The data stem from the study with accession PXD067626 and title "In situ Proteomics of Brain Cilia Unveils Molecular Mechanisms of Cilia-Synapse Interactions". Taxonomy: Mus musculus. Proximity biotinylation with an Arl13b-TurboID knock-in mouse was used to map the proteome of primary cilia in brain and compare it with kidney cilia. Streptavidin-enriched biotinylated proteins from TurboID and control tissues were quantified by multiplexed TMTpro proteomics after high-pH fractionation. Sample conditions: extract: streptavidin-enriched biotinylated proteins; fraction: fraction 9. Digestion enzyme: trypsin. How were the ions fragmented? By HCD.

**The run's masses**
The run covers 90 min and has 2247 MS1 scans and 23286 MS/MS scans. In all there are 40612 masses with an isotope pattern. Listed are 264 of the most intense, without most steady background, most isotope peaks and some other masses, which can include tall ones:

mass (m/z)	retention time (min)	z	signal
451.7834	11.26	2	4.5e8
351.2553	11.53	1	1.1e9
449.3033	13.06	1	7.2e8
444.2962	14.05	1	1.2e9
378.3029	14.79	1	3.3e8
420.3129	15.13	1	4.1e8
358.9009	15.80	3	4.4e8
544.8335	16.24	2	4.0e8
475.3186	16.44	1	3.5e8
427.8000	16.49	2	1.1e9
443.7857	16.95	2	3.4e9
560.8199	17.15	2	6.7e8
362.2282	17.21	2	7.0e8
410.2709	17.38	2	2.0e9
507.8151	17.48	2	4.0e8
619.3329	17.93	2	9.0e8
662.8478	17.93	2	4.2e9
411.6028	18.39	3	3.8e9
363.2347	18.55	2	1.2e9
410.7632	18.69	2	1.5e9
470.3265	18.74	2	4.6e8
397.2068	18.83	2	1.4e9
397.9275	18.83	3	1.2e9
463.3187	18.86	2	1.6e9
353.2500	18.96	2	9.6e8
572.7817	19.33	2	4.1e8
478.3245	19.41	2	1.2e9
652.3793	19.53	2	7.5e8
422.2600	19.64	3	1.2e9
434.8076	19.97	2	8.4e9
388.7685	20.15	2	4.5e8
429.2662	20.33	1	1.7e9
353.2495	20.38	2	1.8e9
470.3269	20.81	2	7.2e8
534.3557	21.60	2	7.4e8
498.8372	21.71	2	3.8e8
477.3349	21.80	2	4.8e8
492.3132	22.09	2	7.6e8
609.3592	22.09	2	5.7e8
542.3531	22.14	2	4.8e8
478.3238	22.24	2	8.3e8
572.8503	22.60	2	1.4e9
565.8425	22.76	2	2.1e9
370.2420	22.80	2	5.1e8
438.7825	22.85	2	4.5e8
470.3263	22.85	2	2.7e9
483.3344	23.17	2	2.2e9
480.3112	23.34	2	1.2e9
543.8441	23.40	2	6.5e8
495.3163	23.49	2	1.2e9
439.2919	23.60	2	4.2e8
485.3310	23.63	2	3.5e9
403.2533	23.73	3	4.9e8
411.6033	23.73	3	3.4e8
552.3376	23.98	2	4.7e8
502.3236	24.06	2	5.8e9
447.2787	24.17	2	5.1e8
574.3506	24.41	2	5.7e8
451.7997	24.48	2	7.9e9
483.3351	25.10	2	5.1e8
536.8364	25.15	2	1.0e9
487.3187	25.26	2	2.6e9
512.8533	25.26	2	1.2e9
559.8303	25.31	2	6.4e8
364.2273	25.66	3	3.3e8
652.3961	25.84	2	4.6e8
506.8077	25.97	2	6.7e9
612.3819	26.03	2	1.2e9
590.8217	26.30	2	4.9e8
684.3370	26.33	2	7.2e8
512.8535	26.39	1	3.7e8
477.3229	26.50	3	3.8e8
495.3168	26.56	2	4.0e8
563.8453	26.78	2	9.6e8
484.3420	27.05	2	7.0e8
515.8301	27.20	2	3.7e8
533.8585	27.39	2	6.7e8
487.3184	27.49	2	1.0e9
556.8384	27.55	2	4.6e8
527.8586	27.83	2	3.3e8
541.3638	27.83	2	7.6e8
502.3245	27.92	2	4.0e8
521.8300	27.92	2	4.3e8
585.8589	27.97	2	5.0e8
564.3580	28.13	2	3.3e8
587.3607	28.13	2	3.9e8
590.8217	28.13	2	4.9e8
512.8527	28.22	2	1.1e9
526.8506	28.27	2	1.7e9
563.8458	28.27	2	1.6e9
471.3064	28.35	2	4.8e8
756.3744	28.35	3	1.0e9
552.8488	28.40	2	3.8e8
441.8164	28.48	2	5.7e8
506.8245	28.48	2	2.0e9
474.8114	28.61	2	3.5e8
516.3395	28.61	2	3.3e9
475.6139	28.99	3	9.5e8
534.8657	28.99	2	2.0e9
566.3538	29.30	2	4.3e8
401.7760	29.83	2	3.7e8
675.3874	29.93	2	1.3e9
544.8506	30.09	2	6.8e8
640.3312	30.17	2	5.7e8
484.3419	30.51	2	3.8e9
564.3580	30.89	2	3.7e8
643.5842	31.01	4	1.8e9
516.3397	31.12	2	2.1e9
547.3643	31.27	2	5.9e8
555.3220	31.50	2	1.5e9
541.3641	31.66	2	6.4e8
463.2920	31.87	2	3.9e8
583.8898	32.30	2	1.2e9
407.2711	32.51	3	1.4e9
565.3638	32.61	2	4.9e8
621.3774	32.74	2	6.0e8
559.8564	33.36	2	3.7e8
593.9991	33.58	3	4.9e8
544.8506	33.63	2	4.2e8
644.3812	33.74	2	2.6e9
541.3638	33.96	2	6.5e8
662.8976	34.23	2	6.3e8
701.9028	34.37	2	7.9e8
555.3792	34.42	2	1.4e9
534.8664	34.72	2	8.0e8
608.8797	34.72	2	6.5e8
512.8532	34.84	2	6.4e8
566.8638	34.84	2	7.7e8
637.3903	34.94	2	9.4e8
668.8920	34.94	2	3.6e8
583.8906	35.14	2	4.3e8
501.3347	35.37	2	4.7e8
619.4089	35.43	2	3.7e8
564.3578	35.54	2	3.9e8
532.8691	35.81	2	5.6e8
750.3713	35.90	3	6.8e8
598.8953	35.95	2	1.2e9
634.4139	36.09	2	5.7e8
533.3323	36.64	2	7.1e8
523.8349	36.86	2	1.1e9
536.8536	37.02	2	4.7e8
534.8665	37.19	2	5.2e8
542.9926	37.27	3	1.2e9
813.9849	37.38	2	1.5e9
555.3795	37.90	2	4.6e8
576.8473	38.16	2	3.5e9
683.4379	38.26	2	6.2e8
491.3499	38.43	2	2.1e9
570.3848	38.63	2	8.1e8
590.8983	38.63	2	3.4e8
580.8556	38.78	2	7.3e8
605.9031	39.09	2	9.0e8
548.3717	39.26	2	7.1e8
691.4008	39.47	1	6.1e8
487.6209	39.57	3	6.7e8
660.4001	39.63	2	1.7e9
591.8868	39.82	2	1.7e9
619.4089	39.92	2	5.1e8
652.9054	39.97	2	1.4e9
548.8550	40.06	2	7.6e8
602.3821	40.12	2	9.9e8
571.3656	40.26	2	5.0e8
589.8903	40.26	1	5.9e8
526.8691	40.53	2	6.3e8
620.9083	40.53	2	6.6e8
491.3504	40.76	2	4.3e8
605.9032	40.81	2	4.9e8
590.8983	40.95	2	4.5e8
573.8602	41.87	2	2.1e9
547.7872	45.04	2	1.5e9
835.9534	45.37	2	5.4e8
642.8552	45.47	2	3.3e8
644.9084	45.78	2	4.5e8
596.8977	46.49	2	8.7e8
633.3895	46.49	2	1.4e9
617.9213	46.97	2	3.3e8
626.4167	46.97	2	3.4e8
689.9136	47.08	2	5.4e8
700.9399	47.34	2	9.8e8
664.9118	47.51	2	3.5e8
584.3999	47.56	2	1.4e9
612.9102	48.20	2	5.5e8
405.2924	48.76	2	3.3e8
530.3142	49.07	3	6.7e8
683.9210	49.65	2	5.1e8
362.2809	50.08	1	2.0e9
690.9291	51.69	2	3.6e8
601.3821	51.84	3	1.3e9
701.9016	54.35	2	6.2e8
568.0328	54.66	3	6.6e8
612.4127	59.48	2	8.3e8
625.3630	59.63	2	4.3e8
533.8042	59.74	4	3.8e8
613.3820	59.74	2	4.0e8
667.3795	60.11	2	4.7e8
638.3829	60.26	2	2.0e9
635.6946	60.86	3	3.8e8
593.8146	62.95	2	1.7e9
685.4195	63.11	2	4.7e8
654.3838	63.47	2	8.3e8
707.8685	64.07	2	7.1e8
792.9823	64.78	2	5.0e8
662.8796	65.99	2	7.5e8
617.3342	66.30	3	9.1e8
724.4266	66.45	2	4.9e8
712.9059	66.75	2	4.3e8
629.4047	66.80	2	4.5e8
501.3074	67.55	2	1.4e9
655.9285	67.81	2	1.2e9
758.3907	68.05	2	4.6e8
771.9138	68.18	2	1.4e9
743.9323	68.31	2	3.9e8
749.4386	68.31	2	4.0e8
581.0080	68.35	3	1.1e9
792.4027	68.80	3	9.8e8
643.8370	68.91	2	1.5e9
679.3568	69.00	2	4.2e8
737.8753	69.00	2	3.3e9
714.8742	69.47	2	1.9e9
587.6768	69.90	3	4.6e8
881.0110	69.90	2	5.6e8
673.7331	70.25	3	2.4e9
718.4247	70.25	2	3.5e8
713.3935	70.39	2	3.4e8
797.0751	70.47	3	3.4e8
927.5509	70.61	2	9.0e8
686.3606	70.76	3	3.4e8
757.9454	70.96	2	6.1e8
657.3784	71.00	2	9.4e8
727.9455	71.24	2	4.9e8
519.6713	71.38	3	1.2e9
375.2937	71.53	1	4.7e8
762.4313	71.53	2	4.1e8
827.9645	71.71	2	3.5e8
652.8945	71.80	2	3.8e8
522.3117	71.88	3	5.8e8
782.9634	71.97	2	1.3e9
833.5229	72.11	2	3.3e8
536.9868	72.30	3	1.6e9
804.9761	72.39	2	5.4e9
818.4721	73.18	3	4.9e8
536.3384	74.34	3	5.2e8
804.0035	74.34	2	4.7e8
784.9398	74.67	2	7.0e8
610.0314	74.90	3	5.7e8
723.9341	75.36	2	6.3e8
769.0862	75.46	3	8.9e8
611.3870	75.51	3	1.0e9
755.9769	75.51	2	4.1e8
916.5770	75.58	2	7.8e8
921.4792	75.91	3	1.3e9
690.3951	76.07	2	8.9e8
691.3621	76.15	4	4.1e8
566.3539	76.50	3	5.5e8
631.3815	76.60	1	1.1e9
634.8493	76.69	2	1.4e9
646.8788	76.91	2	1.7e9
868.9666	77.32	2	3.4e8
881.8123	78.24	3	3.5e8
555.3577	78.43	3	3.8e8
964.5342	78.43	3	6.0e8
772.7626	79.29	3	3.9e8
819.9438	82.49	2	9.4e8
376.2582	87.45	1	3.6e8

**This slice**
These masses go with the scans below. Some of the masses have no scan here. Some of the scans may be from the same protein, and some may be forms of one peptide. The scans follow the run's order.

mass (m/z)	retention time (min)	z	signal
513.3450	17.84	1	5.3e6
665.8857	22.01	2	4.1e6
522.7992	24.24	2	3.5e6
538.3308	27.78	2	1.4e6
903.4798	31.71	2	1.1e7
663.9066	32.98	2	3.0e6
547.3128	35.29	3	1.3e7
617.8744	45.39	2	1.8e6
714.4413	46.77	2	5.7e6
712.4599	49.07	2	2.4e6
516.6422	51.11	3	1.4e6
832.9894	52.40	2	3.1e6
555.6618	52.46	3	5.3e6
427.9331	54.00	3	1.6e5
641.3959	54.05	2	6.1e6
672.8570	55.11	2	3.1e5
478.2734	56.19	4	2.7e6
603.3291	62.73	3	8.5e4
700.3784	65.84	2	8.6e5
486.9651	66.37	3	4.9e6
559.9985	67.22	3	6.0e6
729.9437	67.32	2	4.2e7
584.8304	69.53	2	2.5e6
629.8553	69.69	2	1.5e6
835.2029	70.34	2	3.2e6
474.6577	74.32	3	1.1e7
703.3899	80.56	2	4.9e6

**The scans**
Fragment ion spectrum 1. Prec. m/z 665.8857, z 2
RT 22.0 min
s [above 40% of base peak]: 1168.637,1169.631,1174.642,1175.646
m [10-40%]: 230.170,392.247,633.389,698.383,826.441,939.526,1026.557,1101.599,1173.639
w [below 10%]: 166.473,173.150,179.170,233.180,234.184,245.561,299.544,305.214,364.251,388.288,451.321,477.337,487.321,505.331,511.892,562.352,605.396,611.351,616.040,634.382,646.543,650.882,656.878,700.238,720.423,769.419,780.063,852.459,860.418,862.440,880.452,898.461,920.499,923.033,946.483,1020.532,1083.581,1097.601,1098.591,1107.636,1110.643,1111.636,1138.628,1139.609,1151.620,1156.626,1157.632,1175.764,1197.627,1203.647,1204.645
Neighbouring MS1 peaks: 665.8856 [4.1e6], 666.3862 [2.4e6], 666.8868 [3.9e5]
Suggested sequence: [+304.2071]-SLGASC[+57.0215]K[+304.2071] (confidence 99%)
Protein: Testican-2 (Spock2, Q9ER58)
Explained peaks:
y1+	451.321
y2+	611.351
y3+	698.383
y4+	769.419
y5+	826.441
y6+	939.526
b1+	392.247
b2+	505.331
b3+	562.352
b4+	633.389
b5+	720.423
b6+	880.452
b2-H2O+	487.321
b6-H2O+	862.440
a1+	364.251
a2+	477.337
a4+	605.396
a6+	852.459
parent-H2O++	656.878
whole tag	305.214

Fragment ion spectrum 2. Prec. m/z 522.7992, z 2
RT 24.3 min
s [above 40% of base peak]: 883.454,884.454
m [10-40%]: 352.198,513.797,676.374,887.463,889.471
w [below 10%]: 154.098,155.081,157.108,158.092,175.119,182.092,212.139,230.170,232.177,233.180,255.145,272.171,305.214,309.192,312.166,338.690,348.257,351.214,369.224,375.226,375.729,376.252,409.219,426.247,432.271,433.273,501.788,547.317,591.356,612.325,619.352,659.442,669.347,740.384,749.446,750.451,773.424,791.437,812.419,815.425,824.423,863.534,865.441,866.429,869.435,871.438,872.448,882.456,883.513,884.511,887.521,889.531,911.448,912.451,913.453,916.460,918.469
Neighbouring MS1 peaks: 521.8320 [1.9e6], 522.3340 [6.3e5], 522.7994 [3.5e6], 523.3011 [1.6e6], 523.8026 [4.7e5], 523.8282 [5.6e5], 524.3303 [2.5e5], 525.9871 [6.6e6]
Suggested sequence: [+304.2071]-AGWGPPR (confidence 99%)
Protein: Branched-chain-amino-acid aminotransferase, mitochondrial (Bcat2, O35855)
Explained peaks:
y1+	175.119
y2+	272.171
y3+	369.224
y4+	426.247
y5+	612.325
y6+	669.347
b1+	376.252
b2+	433.273
b3+	619.352
b4+	676.374
b5+	773.424
y1-H2O+	157.108
y1-NH3+	158.092
y2-NH3+	255.145
y3-H2O+	351.214
y3-NH3+	352.198
y4-NH3+	409.219
a1+	348.257
a3+	591.356
parent-H2O++	513.797
whole tag	305.214

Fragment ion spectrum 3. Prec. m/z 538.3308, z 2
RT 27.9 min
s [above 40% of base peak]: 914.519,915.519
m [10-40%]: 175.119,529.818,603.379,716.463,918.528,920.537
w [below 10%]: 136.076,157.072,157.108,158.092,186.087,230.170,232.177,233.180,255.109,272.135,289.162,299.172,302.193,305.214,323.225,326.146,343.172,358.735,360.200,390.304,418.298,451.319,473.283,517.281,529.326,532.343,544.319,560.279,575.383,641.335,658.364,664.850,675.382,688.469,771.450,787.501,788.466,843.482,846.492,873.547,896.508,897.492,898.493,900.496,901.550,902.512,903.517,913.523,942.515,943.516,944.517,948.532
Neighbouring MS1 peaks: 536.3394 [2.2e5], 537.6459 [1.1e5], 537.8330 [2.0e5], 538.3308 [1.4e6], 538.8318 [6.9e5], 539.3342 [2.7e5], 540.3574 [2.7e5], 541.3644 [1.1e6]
Suggested sequence: [+304.2071]-LNAIANR (confidence 99%)
Protein: Phosphatidylinositol-3,5-bisphosphate 3-phosphatase MTMR6 (Mtmr6, Q8VE11)
Explained peaks:
y1+	175.119
y2+	289.162
y3+	360.200
y4+	473.283
y5+	544.319
y6+	658.364
b1+	418.298
b2+	532.343
b3+	603.379
b4+	716.463
b5+	787.501
b6+	901.550
y1-H2O+	157.108
y1-NH3+	158.092
y2-NH3+	272.135
y3-NH3+	343.172
y6-NH3+	641.335
a1+	390.304
a3+	575.383
a4+	688.469
a6+	873.547
parent-H2O++	529.326
parent-NH3++	529.818
internal-NAI	299.172
whole tag	305.214

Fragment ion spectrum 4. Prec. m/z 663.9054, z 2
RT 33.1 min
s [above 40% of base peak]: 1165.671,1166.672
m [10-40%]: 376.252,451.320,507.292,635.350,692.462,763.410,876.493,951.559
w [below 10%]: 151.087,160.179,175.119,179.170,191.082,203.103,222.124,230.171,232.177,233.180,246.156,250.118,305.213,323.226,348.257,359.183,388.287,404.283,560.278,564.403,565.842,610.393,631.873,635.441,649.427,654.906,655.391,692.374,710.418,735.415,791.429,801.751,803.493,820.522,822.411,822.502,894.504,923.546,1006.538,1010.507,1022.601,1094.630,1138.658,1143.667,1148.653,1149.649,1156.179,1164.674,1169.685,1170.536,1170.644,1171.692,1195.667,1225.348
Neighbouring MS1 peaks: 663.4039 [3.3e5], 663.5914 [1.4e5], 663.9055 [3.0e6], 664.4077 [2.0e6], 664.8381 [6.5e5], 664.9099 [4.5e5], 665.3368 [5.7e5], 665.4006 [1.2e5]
Suggested sequence: [+304.2071]-AMQGAIK[+304.2071] (confidence 99%)
Protein: Ryanodine receptor 3 (Ryr3, A2AGL3)
Explained peaks:
y1+	451.320
y2+	564.403
y3+	635.441
y4+	692.462
y5+	820.522
y6+	951.559
b1+	376.252
b2+	507.292
b3+	635.350
b4+	692.374
b5+	763.410
b6+	876.493
y5-NH3+	803.493
a1+	348.257
a5+	735.415
parent-H2O++	654.906
parent-NH3++	655.391
whole tag	305.213

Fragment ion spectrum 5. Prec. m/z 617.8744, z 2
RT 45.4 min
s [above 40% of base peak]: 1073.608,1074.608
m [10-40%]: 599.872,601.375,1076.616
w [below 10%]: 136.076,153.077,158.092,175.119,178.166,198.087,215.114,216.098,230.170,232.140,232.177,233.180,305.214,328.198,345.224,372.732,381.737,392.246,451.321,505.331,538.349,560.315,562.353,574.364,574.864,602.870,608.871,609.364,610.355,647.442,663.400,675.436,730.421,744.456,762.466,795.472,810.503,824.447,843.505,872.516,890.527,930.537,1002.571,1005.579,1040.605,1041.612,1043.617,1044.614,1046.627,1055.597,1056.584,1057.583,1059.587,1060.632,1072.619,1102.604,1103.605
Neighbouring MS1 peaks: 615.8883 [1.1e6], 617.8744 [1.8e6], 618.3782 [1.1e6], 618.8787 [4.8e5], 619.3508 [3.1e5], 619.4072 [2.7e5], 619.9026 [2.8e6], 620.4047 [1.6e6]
Suggested sequence: [+304.2071]-SLGLSQIGR (confidence 99%)
Protein: Ryanodine receptor 3 (Ryr3, A2AGL3)
Explained peaks:
y1+	175.119
y2+	232.140
y3+	345.224
y5+	560.315
y7+	730.421
y8+	843.505
b1+	392.246
b2+	505.331
b3+	562.353
b4+	675.436
b5+	762.466
b6+	890.527
b8+	1060.632
y1-NH3+	158.092
y2-NH3+	215.114
y3-NH3+	328.198
b5-H2O+	744.456
b6-H2O+	872.516
a4+	647.442
parent-H2O++	608.871
parent-NH3++	609.364
whole tag	305.214

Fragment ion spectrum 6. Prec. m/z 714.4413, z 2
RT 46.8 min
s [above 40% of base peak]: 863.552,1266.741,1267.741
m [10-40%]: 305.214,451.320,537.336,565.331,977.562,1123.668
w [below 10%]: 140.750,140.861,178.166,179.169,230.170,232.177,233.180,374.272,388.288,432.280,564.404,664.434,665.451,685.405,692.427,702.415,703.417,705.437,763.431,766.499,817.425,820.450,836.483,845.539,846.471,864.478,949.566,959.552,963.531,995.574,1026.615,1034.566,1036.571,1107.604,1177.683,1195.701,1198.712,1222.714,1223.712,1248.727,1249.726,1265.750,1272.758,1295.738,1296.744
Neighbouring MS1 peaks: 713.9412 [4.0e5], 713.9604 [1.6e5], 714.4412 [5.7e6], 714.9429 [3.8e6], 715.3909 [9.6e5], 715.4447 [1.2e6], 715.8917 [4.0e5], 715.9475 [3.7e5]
Suggested sequence: [+304.2071]-PYPTTLK[+304.2071] (confidence 99%)
Protein: Ryanodine receptor 3 (Ryr3, A2AGL3)
Explained peaks:
y1+	451.320
y2+	564.404
y3+	665.451
y4+	766.499
y5+	863.552
y5++	432.280
y6+	1026.615
b2+	565.331
b4+	763.431
b5+	864.478
b6+	977.562
y5-H2O+	845.539
b5-H2O+	846.471
b6-H2O+	959.552
a1+	374.272
a2+	537.336
a5+	836.483
a6+	949.566
parent-H2O++	705.437
whole tag	305.214

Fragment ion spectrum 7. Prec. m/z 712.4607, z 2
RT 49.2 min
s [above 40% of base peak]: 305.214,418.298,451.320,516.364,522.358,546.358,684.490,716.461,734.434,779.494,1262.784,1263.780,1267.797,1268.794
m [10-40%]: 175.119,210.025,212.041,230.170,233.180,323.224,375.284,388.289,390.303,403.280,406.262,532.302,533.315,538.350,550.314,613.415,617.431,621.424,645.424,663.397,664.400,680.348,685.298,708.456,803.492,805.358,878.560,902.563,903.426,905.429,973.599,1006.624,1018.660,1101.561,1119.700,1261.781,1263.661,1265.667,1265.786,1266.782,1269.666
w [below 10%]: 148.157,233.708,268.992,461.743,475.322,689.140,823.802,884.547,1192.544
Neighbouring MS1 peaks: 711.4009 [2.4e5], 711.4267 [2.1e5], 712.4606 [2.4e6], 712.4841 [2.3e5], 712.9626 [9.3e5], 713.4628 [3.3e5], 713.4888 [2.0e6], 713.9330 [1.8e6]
Suggested sequence: [+304.2071]-LQVASVAK[+304.2071] (confidence 99%)
Protein: Cytosolic arginine sensor for mTORC1 subunit 2 (Castor2, Q8CAB8)
Explained peaks:
y1+	451.320
y2+	522.358
y3+	621.424
y4+	708.456
y5+	779.494
y6+	878.560
y7+	1006.624
b1+	418.298
b2+	546.358
b3+	645.424
b4+	716.461
b5+	803.492
b6+	902.563
b7+	973.599
b6-H2O+	884.547
a1+	390.303
a3+	617.431
whole tag	305.214

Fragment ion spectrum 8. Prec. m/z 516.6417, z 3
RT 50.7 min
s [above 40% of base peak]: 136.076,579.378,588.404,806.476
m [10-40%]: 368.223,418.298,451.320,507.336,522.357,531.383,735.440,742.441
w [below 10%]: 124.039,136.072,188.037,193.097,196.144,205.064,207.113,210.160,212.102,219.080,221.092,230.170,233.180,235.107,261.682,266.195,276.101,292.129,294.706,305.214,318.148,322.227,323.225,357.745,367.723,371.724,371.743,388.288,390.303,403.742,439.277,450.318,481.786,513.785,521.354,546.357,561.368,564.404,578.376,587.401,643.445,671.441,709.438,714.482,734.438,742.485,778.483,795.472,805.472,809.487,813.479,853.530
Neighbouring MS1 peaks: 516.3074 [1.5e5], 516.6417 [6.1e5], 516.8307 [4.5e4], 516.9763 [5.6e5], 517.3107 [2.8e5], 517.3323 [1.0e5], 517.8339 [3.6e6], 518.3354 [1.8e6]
Suggested sequence: [+304.2071]-IIGM[+15.9949]AYGAK[+304.2071] (confidence 99%)
Protein: ATP synthase F(0) complex subunit e, mitochondrial (Atp5me, Q06185)
Explained peaks:
y1+	451.320
y2+	522.357
y2++	261.682
y3+	579.378
y4+	742.441
y4++	371.724
y5+	813.479
b1+	418.298
b2+	531.383
b3+	588.404
b4+	735.440
b5+	806.476
y3-H2O+	561.368
b4-CH4SO+	671.441
a1+	390.303
a5+	778.483
internal-YG-CO	193.097
internal-GM[+15.9949]	205.064
internal-AY-CO	207.113
internal-M[+15.9949]A	219.080
internal-YG	221.092
internal-AY	235.107
internal-GM[+15.9949]A	276.101
internal-AYG	292.129
internal-IGM[+15.9949]	318.148
imm Y	136.076
whole tag	305.214

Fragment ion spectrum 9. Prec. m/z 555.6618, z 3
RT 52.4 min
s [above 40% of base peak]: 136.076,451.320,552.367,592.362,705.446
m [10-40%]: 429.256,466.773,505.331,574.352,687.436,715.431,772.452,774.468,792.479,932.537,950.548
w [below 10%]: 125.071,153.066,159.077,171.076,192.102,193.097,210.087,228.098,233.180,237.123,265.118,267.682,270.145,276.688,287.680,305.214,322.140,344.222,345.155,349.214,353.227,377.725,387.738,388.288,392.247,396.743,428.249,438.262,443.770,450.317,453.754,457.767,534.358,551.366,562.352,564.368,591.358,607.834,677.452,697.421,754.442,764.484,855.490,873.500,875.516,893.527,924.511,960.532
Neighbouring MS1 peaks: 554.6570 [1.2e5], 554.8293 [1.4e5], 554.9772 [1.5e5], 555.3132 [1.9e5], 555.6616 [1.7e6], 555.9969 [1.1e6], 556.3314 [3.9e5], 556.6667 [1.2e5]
Suggested sequence: [+304.2071]-SLSLSTGYTK[+304.2071] (confidence 99%)
Protein: Protein FAM91A1 (Fam91a1, Q3UVG3)
Explained peaks:
y1+	451.320
y2+	552.367
y2++	276.688
y3+	715.431
y4+	772.452
y5+	873.500
y6+	960.532
b1+	392.247
b2+	505.331
b3+	592.362
b4+	705.446
b5+	792.479
b6+	893.527
b7+	950.548
y2-H2O+	534.358
y2-H2O++	267.682
y3-H2O+	697.421
y3-H2O++	349.214
y4-H2O+	754.442
y4-H2O++	377.725
y5-H2O+	855.490
y5-H2O++	428.249
b3-H2O+	574.352
b4-H2O+	687.436
b5-H2O+	774.468
b6-H2O+	875.516
b7-H2O+	932.537
a3+	564.368
a4+	677.452
a5+	764.484
internal-TG	159.077
internal-YT-CO	237.123
internal-YT	265.118
internal-TGY	322.140
imm Y	136.076
whole tag	305.214

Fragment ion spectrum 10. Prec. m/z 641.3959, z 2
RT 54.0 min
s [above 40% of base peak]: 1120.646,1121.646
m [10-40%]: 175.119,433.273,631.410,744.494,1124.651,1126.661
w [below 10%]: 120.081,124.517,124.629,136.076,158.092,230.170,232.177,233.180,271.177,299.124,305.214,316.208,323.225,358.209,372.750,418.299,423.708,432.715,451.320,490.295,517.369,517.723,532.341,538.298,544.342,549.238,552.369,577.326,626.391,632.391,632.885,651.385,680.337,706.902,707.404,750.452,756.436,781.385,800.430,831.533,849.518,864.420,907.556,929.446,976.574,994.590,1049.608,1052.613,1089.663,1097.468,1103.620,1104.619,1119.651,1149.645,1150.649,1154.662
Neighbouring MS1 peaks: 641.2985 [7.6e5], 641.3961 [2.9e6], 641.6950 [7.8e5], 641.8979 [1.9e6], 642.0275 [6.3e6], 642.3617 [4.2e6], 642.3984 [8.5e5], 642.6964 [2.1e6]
Suggested sequence: [+304.2071]-QVVLYSIR (confidence 99%)
Protein: Protein FAM91A1 (Fam91a1, Q3UVG3)
Explained peaks:
y1+	175.119
y4+	538.298
y5+	651.385
y6+	750.452
y7+	849.518
b1+	433.273
b2+	532.341
b3+	631.410
b4+	744.494
b5+	907.556
b6+	994.590
y1-NH3+	158.092
y2-NH3+	271.177
y3-NH3+	358.209
b6-H2O+	976.574
b7-H2O+	1089.663
parent-H2O++	632.391
parent-NH3++	632.885
imm Y	136.076
whole tag	305.214

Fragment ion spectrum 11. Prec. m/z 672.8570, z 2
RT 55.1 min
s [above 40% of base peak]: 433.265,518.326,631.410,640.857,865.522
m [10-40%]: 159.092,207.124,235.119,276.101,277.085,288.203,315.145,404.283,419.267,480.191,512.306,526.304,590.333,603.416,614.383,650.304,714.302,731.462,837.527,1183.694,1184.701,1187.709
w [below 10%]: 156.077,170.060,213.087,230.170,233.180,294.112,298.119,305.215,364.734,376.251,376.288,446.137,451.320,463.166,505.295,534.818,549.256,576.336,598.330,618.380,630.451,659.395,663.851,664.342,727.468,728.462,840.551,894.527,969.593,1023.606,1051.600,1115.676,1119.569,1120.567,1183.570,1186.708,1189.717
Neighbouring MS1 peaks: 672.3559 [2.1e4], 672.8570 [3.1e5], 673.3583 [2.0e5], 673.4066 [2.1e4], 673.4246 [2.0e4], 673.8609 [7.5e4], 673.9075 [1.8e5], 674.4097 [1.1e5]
Suggested sequence: [+304.2071]-VNIPHWQM[+15.9949] (confidence 99%)
Protein: Apoptosis-inducing factor 3 (Aifm3, Q3TY86)
Explained peaks:
y2+	294.112
y3+	480.191
y5+	714.302
b1+	404.283
b2+	518.326
b3+	631.410
b4+	728.462
b5+	865.522
b5++	433.265
b6+	1051.600
b6++	526.304
b7++	590.333
y2-H2O+	276.101
y2-NH3+	277.085
y3-NH3+	463.166
y5-CH4SO+	650.304
b3-NH3+	614.383
a1+	376.288
a3+	603.416
a5+	837.527
a6+	1023.606
parent-CH4SO++	640.857
parent-H2O++	663.851
parent-NH3++	664.342
internal-PH-CO	207.124
internal-PH	235.119
internal-WQ	315.145
internal-PHWQ	549.256
imm W	159.092
whole tag	305.215

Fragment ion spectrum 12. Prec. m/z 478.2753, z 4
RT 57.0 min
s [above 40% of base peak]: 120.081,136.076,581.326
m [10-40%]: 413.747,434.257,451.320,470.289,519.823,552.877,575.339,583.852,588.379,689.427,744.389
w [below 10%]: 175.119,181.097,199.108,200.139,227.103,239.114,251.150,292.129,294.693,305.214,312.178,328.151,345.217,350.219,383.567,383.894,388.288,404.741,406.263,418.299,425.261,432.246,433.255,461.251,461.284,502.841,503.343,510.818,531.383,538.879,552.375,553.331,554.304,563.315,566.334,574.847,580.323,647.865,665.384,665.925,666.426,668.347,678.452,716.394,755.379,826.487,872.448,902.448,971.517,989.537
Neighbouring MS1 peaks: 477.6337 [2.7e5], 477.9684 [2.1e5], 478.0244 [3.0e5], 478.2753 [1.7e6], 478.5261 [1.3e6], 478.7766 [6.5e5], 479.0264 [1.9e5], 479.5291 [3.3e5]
Suggested sequence: [+304.2071]-EFYQVLHTHK[+304.2071] (confidence 99%)
Protein: Inositol polyphosphate-5-phosphatase A (Inpp5a, Q7TNC9)
Explained peaks:
y1+	451.320
y2+	588.379
y2++	294.693
y3+	689.427
y3++	345.217
y4+	826.487
y4++	413.747
y5++	470.289
y6++	519.823
y7++	583.852
y8++	665.384
b1+	434.257
b2+	581.326
b3+	744.389
b4+	872.448
b5+	971.517
y4-H2O++	404.741
y5-H2O++	461.284
y6-H2O++	510.818
y7-H2O++	574.847
y7-NH3++	575.339
b2-H2O+	563.315
a1+	406.263
a2+	553.331
a3+	716.394
internal-HT	239.114
internal-LH	251.150
internal-YQ	292.129
internal-VLH	350.219
imm F	120.081
imm Y	136.076
whole tag	305.214

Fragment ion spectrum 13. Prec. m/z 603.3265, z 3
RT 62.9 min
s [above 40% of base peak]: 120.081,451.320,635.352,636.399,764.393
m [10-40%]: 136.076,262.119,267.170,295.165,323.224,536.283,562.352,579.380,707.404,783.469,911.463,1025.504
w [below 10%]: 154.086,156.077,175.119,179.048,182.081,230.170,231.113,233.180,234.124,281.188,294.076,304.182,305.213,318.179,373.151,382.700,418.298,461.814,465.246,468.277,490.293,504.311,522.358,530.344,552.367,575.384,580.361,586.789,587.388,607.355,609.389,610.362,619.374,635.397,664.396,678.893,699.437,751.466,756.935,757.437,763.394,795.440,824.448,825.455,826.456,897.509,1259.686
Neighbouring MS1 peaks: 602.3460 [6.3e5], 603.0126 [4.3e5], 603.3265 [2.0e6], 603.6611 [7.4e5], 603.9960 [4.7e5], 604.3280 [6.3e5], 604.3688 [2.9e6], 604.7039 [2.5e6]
Suggested sequence: [+304.2071]-C[+57.0215]AVEFNFGQK[+304.2071] (confidence 99%)
Protein: Heterogeneous nuclear ribonucleoprotein U (Hnrnpu, Q8VEK3)
Explained peaks:
y1+	451.320
y2+	579.380
y3+	636.399
y4+	783.469
y5+	897.509
b1+	465.246
b2+	536.283
b3+	635.352
b4+	764.393
b5+	911.463
b6+	1025.504
y2-NH3+	562.352
y3-NH3+	619.374
a3+	607.355
internal-FN-CO	234.124
internal-FN	262.119
imm F	120.081
whole tag	305.213

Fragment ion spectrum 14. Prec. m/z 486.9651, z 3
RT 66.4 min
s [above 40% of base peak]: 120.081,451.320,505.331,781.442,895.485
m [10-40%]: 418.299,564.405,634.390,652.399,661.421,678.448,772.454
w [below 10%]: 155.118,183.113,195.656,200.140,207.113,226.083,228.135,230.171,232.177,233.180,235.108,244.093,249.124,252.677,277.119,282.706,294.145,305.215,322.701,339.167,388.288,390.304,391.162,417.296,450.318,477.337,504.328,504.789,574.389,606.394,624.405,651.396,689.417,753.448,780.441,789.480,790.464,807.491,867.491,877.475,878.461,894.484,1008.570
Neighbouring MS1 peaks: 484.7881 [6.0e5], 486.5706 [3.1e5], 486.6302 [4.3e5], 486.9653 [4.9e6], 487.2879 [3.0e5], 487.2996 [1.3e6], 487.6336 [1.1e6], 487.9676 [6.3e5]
Suggested sequence: [+304.2071]-ISFENLK[+304.2071] (confidence 99%)
Protein: Cullin-5 (Cul5, Q9D5V5)
Explained peaks:
y1+	451.320
y2+	564.405
y2++	282.706
y3+	678.448
y4+	807.491
b1+	418.299
b2+	505.331
b3+	652.399
b4+	781.442
b5+	895.485
b6+	1008.570
y3-NH3+	661.421
y4-H2O+	789.480
y4-NH3+	790.464
b3-H2O+	634.390
b5-H2O+	877.475
b5-NH3+	878.461
a1+	390.304
a2+	477.337
a3+	624.405
a4+	753.448
a5+	867.491
internal-NL-CO	200.140
internal-SF-CO	207.113
internal-EN-H2O	226.083
internal-NL	228.135
internal-SF	235.108
internal-EN	244.093
internal-FE-CO	249.124
internal-FE	277.119
internal-FEN	391.162
imm F	120.081
whole tag	305.215

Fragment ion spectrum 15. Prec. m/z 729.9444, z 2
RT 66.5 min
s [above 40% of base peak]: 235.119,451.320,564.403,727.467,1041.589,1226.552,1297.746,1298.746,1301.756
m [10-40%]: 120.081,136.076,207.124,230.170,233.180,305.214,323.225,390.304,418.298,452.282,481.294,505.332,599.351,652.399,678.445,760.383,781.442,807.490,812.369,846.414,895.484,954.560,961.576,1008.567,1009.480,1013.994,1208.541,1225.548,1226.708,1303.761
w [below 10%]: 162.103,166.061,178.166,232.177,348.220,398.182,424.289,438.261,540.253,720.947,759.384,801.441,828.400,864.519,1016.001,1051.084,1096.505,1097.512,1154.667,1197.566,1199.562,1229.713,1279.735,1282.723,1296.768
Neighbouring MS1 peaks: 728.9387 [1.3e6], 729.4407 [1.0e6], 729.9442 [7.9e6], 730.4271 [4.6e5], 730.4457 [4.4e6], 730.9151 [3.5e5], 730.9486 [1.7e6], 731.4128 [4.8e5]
Same neutral mass as scan 14, at another charge and at about the same time. Shared peaks include that scan's b3+, b4+, b5+, b6+, y1+, y2+, y3+ and y4+.
Suggested sequence: [+304.2071]-ISFENLK[+304.2071] (confidence 99%)
Protein: Cullin-5 (Cul5, Q9D5V5)
Explained peaks:
y1+	451.320
y2+	564.403
y3+	678.445
y4+	807.490
y5+	954.560
y6+	1041.589
b1+	418.298
b2+	505.332
b3+	652.399
b4+	781.442
b5+	895.484
b6+	1008.567
a1+	390.304
imm F	120.081
whole tag	305.214

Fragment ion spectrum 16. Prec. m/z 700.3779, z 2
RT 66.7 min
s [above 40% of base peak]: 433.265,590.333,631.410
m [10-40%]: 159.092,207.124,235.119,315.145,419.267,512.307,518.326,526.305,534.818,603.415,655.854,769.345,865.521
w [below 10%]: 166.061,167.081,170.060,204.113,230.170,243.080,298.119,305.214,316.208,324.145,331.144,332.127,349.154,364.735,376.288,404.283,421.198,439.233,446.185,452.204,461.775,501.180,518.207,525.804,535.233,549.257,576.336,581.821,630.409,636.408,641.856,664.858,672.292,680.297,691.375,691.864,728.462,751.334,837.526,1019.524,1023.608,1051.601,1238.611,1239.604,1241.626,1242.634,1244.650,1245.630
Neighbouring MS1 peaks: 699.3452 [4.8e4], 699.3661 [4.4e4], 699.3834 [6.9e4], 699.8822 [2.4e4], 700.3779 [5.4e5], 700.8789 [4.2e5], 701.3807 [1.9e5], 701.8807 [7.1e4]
Relative to scan 11, this peptide measures about 55.04 Da heavier. The peaks in common include that scan's b2+, b3+, b4+, b5+, b5++, b6+, b6++ and b7++. Moved by the same mass: scan 11's y2+ to 349.154 (y3+ here), y3+ to 535.233 (y4+ here), y5+ to 769.345 (y6+ here).
Suggested sequence: [+304.2071]-VNIPHWQMA (confidence 99%)
Protein: Apoptosis-inducing factor 3 (Aifm3, Q3TY86)
Explained peaks:
y3+	349.154
y4+	535.233
y5+	672.292
y6+	769.345
b1+	404.283
b2+	518.326
b3+	631.410
b4+	728.462
b5+	865.521
b5++	433.265
b6+	1051.601
b6++	526.305
b7++	590.333
b8++	655.854
y3-H2O+	331.144
y3-NH3+	332.127
y4-NH3+	518.207
b7-NH3++	581.821
a1+	376.288
a3+	603.415
a5+	837.526
a6+	1023.608
parent-H2O++	691.375
parent-NH3++	691.864
internal-PH-CO	207.124
internal-PH	235.119
internal-WQ	315.145
internal-HW	324.145
internal-PHW	421.198
internal-WQM	446.185
internal-HWQ	452.204
internal-PHWQ	549.257
internal-PHWQM	680.297
imm W	159.092
whole tag	305.214

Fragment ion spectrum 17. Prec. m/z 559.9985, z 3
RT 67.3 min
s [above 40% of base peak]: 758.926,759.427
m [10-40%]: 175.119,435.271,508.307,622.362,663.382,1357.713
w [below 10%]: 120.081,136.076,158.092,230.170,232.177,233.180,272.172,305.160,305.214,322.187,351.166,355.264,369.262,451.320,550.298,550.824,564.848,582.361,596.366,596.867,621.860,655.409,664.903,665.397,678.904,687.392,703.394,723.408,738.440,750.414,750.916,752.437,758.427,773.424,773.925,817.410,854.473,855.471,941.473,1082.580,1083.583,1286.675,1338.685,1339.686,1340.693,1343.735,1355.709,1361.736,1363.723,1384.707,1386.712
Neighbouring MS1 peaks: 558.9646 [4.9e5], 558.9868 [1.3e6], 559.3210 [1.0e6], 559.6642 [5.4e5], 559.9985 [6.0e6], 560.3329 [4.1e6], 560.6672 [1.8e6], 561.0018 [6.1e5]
Suggested sequence: [+304.2071]-K[+304.2071]YDLDLFR (confidence 99%)
Protein: Ryanodine receptor 3 (Ryr3, A2AGL3)
Explained peaks:
y1+	175.119
y2+	322.187
y3+	435.271
y4+	550.298
y5+	663.382
y7+	941.473
b1++	369.262
b3++	508.307
b4++	564.848
b5++	622.362
b6++	678.904
b7++	752.437
y1-NH3+	158.092
y2-NH3+	305.160
imm F	120.081
imm Y	136.076
whole tag	305.214

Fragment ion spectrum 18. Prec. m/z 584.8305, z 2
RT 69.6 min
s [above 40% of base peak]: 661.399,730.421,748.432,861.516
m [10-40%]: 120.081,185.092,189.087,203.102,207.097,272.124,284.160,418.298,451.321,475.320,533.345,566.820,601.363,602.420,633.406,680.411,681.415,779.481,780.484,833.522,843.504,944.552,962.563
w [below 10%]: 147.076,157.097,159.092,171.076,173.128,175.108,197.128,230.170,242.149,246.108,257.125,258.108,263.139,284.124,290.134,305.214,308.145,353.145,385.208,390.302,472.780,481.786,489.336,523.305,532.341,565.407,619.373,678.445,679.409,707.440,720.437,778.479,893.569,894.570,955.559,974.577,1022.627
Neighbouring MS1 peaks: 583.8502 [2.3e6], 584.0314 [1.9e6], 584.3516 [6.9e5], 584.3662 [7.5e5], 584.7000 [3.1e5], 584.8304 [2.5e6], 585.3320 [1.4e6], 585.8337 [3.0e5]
Suggested sequence: [+304.2071]-IGWSLTTS (confidence 99%)
Protein: Heterogeneous nuclear ribonucleoprotein U (Hnrnpu, Q8VEK3)
Explained peaks:
y2+	207.097
y3+	308.145
b1+	418.298
b2+	475.320
b3+	661.399
b4+	748.432
b5+	861.516
b6+	962.563
y2-H2O+	189.087
y3-H2O+	290.134
b4-H2O+	730.421
b5-H2O+	843.504
b6-H2O+	944.552
a1+	390.302
a3+	633.406
a4+	720.437
a5+	833.522
internal-TT-CO	175.108
internal-TT-H2O	185.092
internal-TT	203.102
imm W	159.092
whole tag	305.214

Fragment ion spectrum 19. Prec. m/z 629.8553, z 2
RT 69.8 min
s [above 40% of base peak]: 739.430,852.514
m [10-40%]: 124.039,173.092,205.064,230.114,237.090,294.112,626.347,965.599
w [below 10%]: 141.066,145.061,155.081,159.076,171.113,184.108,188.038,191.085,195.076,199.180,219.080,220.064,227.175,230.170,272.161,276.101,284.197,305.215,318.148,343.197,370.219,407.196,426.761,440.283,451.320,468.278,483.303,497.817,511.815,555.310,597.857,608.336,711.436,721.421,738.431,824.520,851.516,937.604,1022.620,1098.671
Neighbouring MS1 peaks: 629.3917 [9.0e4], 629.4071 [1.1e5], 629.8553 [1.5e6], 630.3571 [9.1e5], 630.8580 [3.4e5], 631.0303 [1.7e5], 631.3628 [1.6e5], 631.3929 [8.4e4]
Suggested sequence: [+304.2071]-YSALIIGM[+15.9949]A (confidence 99%)
Protein: ATP synthase F(0) complex subunit e, mitochondrial (Atp5me, Q06185)
Explained peaks:
y2+	237.090
y3+	294.112
y4+	407.196
b1+	468.278
b2+	555.310
b3+	626.347
b4+	739.430
b5+	852.514
b6+	965.599
b7+	1022.620
y2-CH4SO+	173.092
y2-H2O+	219.080
y3-CH4SO+	230.114
y3-H2O+	276.101
y4-CH4SO+	343.197
b3-H2O+	608.336
b4-H2O+	721.421
a1+	440.283
a4+	711.436
a5+	824.520
a6+	937.604
parent-CH4SO++	597.857
internal-SA-H2O	141.066
internal-SA	159.076
internal-IG	171.113
internal-LI-CO	199.180
internal-GM[+15.9949]	205.064
internal-LI	227.175
internal-SAL	272.161
internal-IIG	284.197
internal-IGM[+15.9949]	318.148
whole tag	305.215

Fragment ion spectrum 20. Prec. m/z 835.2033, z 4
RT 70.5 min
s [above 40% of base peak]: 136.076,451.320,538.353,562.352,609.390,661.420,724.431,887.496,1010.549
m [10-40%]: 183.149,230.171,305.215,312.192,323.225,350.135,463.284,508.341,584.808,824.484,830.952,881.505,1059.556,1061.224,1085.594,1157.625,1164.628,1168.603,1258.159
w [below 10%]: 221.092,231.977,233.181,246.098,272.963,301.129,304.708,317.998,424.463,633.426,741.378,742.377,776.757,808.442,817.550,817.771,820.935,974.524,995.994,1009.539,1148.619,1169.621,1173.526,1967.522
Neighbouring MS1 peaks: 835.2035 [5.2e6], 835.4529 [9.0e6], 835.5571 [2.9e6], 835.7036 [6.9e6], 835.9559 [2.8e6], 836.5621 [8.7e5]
Suggested sequence: no peptide assigned

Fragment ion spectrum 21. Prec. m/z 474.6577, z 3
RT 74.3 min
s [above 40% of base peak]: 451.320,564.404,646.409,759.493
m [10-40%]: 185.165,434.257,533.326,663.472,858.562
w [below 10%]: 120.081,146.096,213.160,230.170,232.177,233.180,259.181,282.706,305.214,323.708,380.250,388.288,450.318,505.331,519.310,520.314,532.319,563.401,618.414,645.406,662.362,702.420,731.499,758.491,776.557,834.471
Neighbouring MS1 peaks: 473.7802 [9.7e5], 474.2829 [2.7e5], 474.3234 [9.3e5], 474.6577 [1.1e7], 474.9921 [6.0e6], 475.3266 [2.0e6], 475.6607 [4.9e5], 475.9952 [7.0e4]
Suggested sequence: [+304.2071]-EVLLVLK[+304.2071] (confidence 95%)
Protein: Cullin-5 (Cul5, Q9D5V5)
Explained peaks:
y1+	451.320
y2+	564.404
y2++	282.706
y3+	663.472
y4+	776.557
b1+	434.257
b2+	533.326
b3+	646.409
b4+	759.493
b5+	858.562
a2+	505.331
a3+	618.414
a4+	731.499
internal-VL-CO	185.165
internal-VL	213.160
whole tag	305.214

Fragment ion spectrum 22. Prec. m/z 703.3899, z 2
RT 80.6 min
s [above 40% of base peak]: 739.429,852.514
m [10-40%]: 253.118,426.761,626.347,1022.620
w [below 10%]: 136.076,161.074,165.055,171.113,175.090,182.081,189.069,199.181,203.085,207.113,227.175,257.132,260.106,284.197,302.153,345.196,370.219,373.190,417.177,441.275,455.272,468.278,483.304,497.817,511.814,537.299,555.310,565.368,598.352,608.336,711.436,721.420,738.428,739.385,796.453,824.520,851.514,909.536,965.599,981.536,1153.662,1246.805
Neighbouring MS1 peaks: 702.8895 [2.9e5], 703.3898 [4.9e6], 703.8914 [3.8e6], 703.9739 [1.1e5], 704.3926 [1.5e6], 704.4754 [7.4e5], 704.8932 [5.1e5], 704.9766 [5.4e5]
Relative to scan 19, this peptide measures about 147.07 Da heavier. Shared peaks include that scan's b1+, b2+, b3+, b4+, b5+, b6+ and b7+.
Suggested sequence: [+304.2071]-YSALIIGMAY (confidence 99%)
Protein: ATP synthase F(0) complex subunit e, mitochondrial (Atp5me, Q06185)
Explained peaks:
y1+	182.081
y2+	253.118
b1+	468.278
b2+	555.310
b3+	626.347
b4+	739.429
b5+	852.514
b6+	965.599
b7+	1022.620
b8+	1153.662
b2-H2O+	537.299
b3-H2O+	608.336
b4-H2O+	721.420
a3+	598.352
a4+	711.436
a5+	824.520
internal-GM-CO	161.074
internal-IG	171.113
internal-MA-CO	175.090
internal-GM	189.069
internal-LI-CO	199.181
internal-MA	203.085
internal-LI	227.175
internal-GMA	260.106
internal-IIG	284.197
internal-IGM	302.153
internal-IGMA	373.190
imm Y	136.076

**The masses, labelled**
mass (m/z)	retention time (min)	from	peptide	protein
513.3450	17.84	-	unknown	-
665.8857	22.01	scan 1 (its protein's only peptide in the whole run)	[+304.2071]-SLGASC[+57.0215]K[+304.2071]	Spock2 (rests on one peptide)
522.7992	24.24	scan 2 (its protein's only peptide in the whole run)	[+304.2071]-AGWGPPR	Bcat2 (rests on one peptide)
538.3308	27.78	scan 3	[+304.2071]-LNAIANR	Mtmr6
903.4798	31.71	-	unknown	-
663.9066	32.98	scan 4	[+304.2071]-AMQGAIK[+304.2071]	Ryr3
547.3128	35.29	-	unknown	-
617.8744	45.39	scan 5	[+304.2071]-SLGLSQIGR	Ryr3
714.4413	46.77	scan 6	[+304.2071]-PYPTTLK[+304.2071]	Ryr3
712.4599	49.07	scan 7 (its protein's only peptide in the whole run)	[+304.2071]-LQVASVAK[+304.2071]	Castor2 (rests on one peptide)
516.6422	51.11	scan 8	[+304.2071]-IIGM[+15.9949]AYGAK[+304.2071]	Atp5me
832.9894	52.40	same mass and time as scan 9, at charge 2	[+304.2071]-SLSLSTGYTK[+304.2071]	Fam91a1
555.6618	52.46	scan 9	[+304.2071]-SLSLSTGYTK[+304.2071]	Fam91a1
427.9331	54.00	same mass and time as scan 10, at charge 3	[+304.2071]-QVVLYSIR	Fam91a1
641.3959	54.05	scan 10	[+304.2071]-QVVLYSIR	Fam91a1
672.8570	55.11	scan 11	[+304.2071]-VNIPHWQM[+15.9949]	Aifm3
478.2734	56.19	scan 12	[+304.2071]-EFYQVLHTHK[+304.2071]	Inpp5a
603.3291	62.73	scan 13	[+304.2071]-C[+57.0215]AVEFNFGQK[+304.2071]	Hnrnpu
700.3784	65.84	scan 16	[+304.2071]-VNIPHWQMA	Aifm3
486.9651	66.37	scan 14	[+304.2071]-ISFENLK[+304.2071]	Cul5
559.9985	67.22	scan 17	[+304.2071]-K[+304.2071]YDLDLFR	Ryr3
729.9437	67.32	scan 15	[+304.2071]-ISFENLK[+304.2071]	Cul5
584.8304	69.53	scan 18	[+304.2071]-IGWSLTTS	Hnrnpu
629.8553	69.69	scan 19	[+304.2071]-YSALIIGM[+15.9949]A	Atp5me
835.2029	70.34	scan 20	unknown	-
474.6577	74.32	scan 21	[+304.2071]-EVLLVLK[+304.2071]	Cul5
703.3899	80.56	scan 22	[+304.2071]-YSALIIGMAY	Atp5me

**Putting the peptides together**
- Scans 4, 5, 6 and 17: 4 peptides of Ryanodine receptor 3 (Ryr3, A2AGL3). These scans cover residues 1192-1200, 1950-1956, 2242-2248 and 2551-2558 of its 4863 residues.
- Scans 8, 19 and 22: 3 peptides of ATP synthase F(0) complex subunit e, mitochondrial (Atp5me, Q06185). These scans cover residues 16-28 of its 71 residues.
- Scans 9 and 10: 2 peptides of Protein FAM91A1 (Fam91a1, Q3UVG3). These scans cover residues 36-43 and 367-376 of its 837 residues.
- Scans 11 and 16: 2 peptides of Apoptosis-inducing factor 3 (Aifm3, Q3TY86). These scans cover residues 481-489 of its 605 residues.
- Scans 13 and 18: 2 peptides of Heterogeneous nuclear ribonucleoprotein U (Hnrnpu, Q8VEK3). These scans cover residues 337-344 and 429-438 of its 800 residues.
- Scans 14, 15 and 21: 2 peptides of Cullin-5 (Cul5, Q9D5V5). These scans cover residues 436-442 and 614-620 of its 780 residues.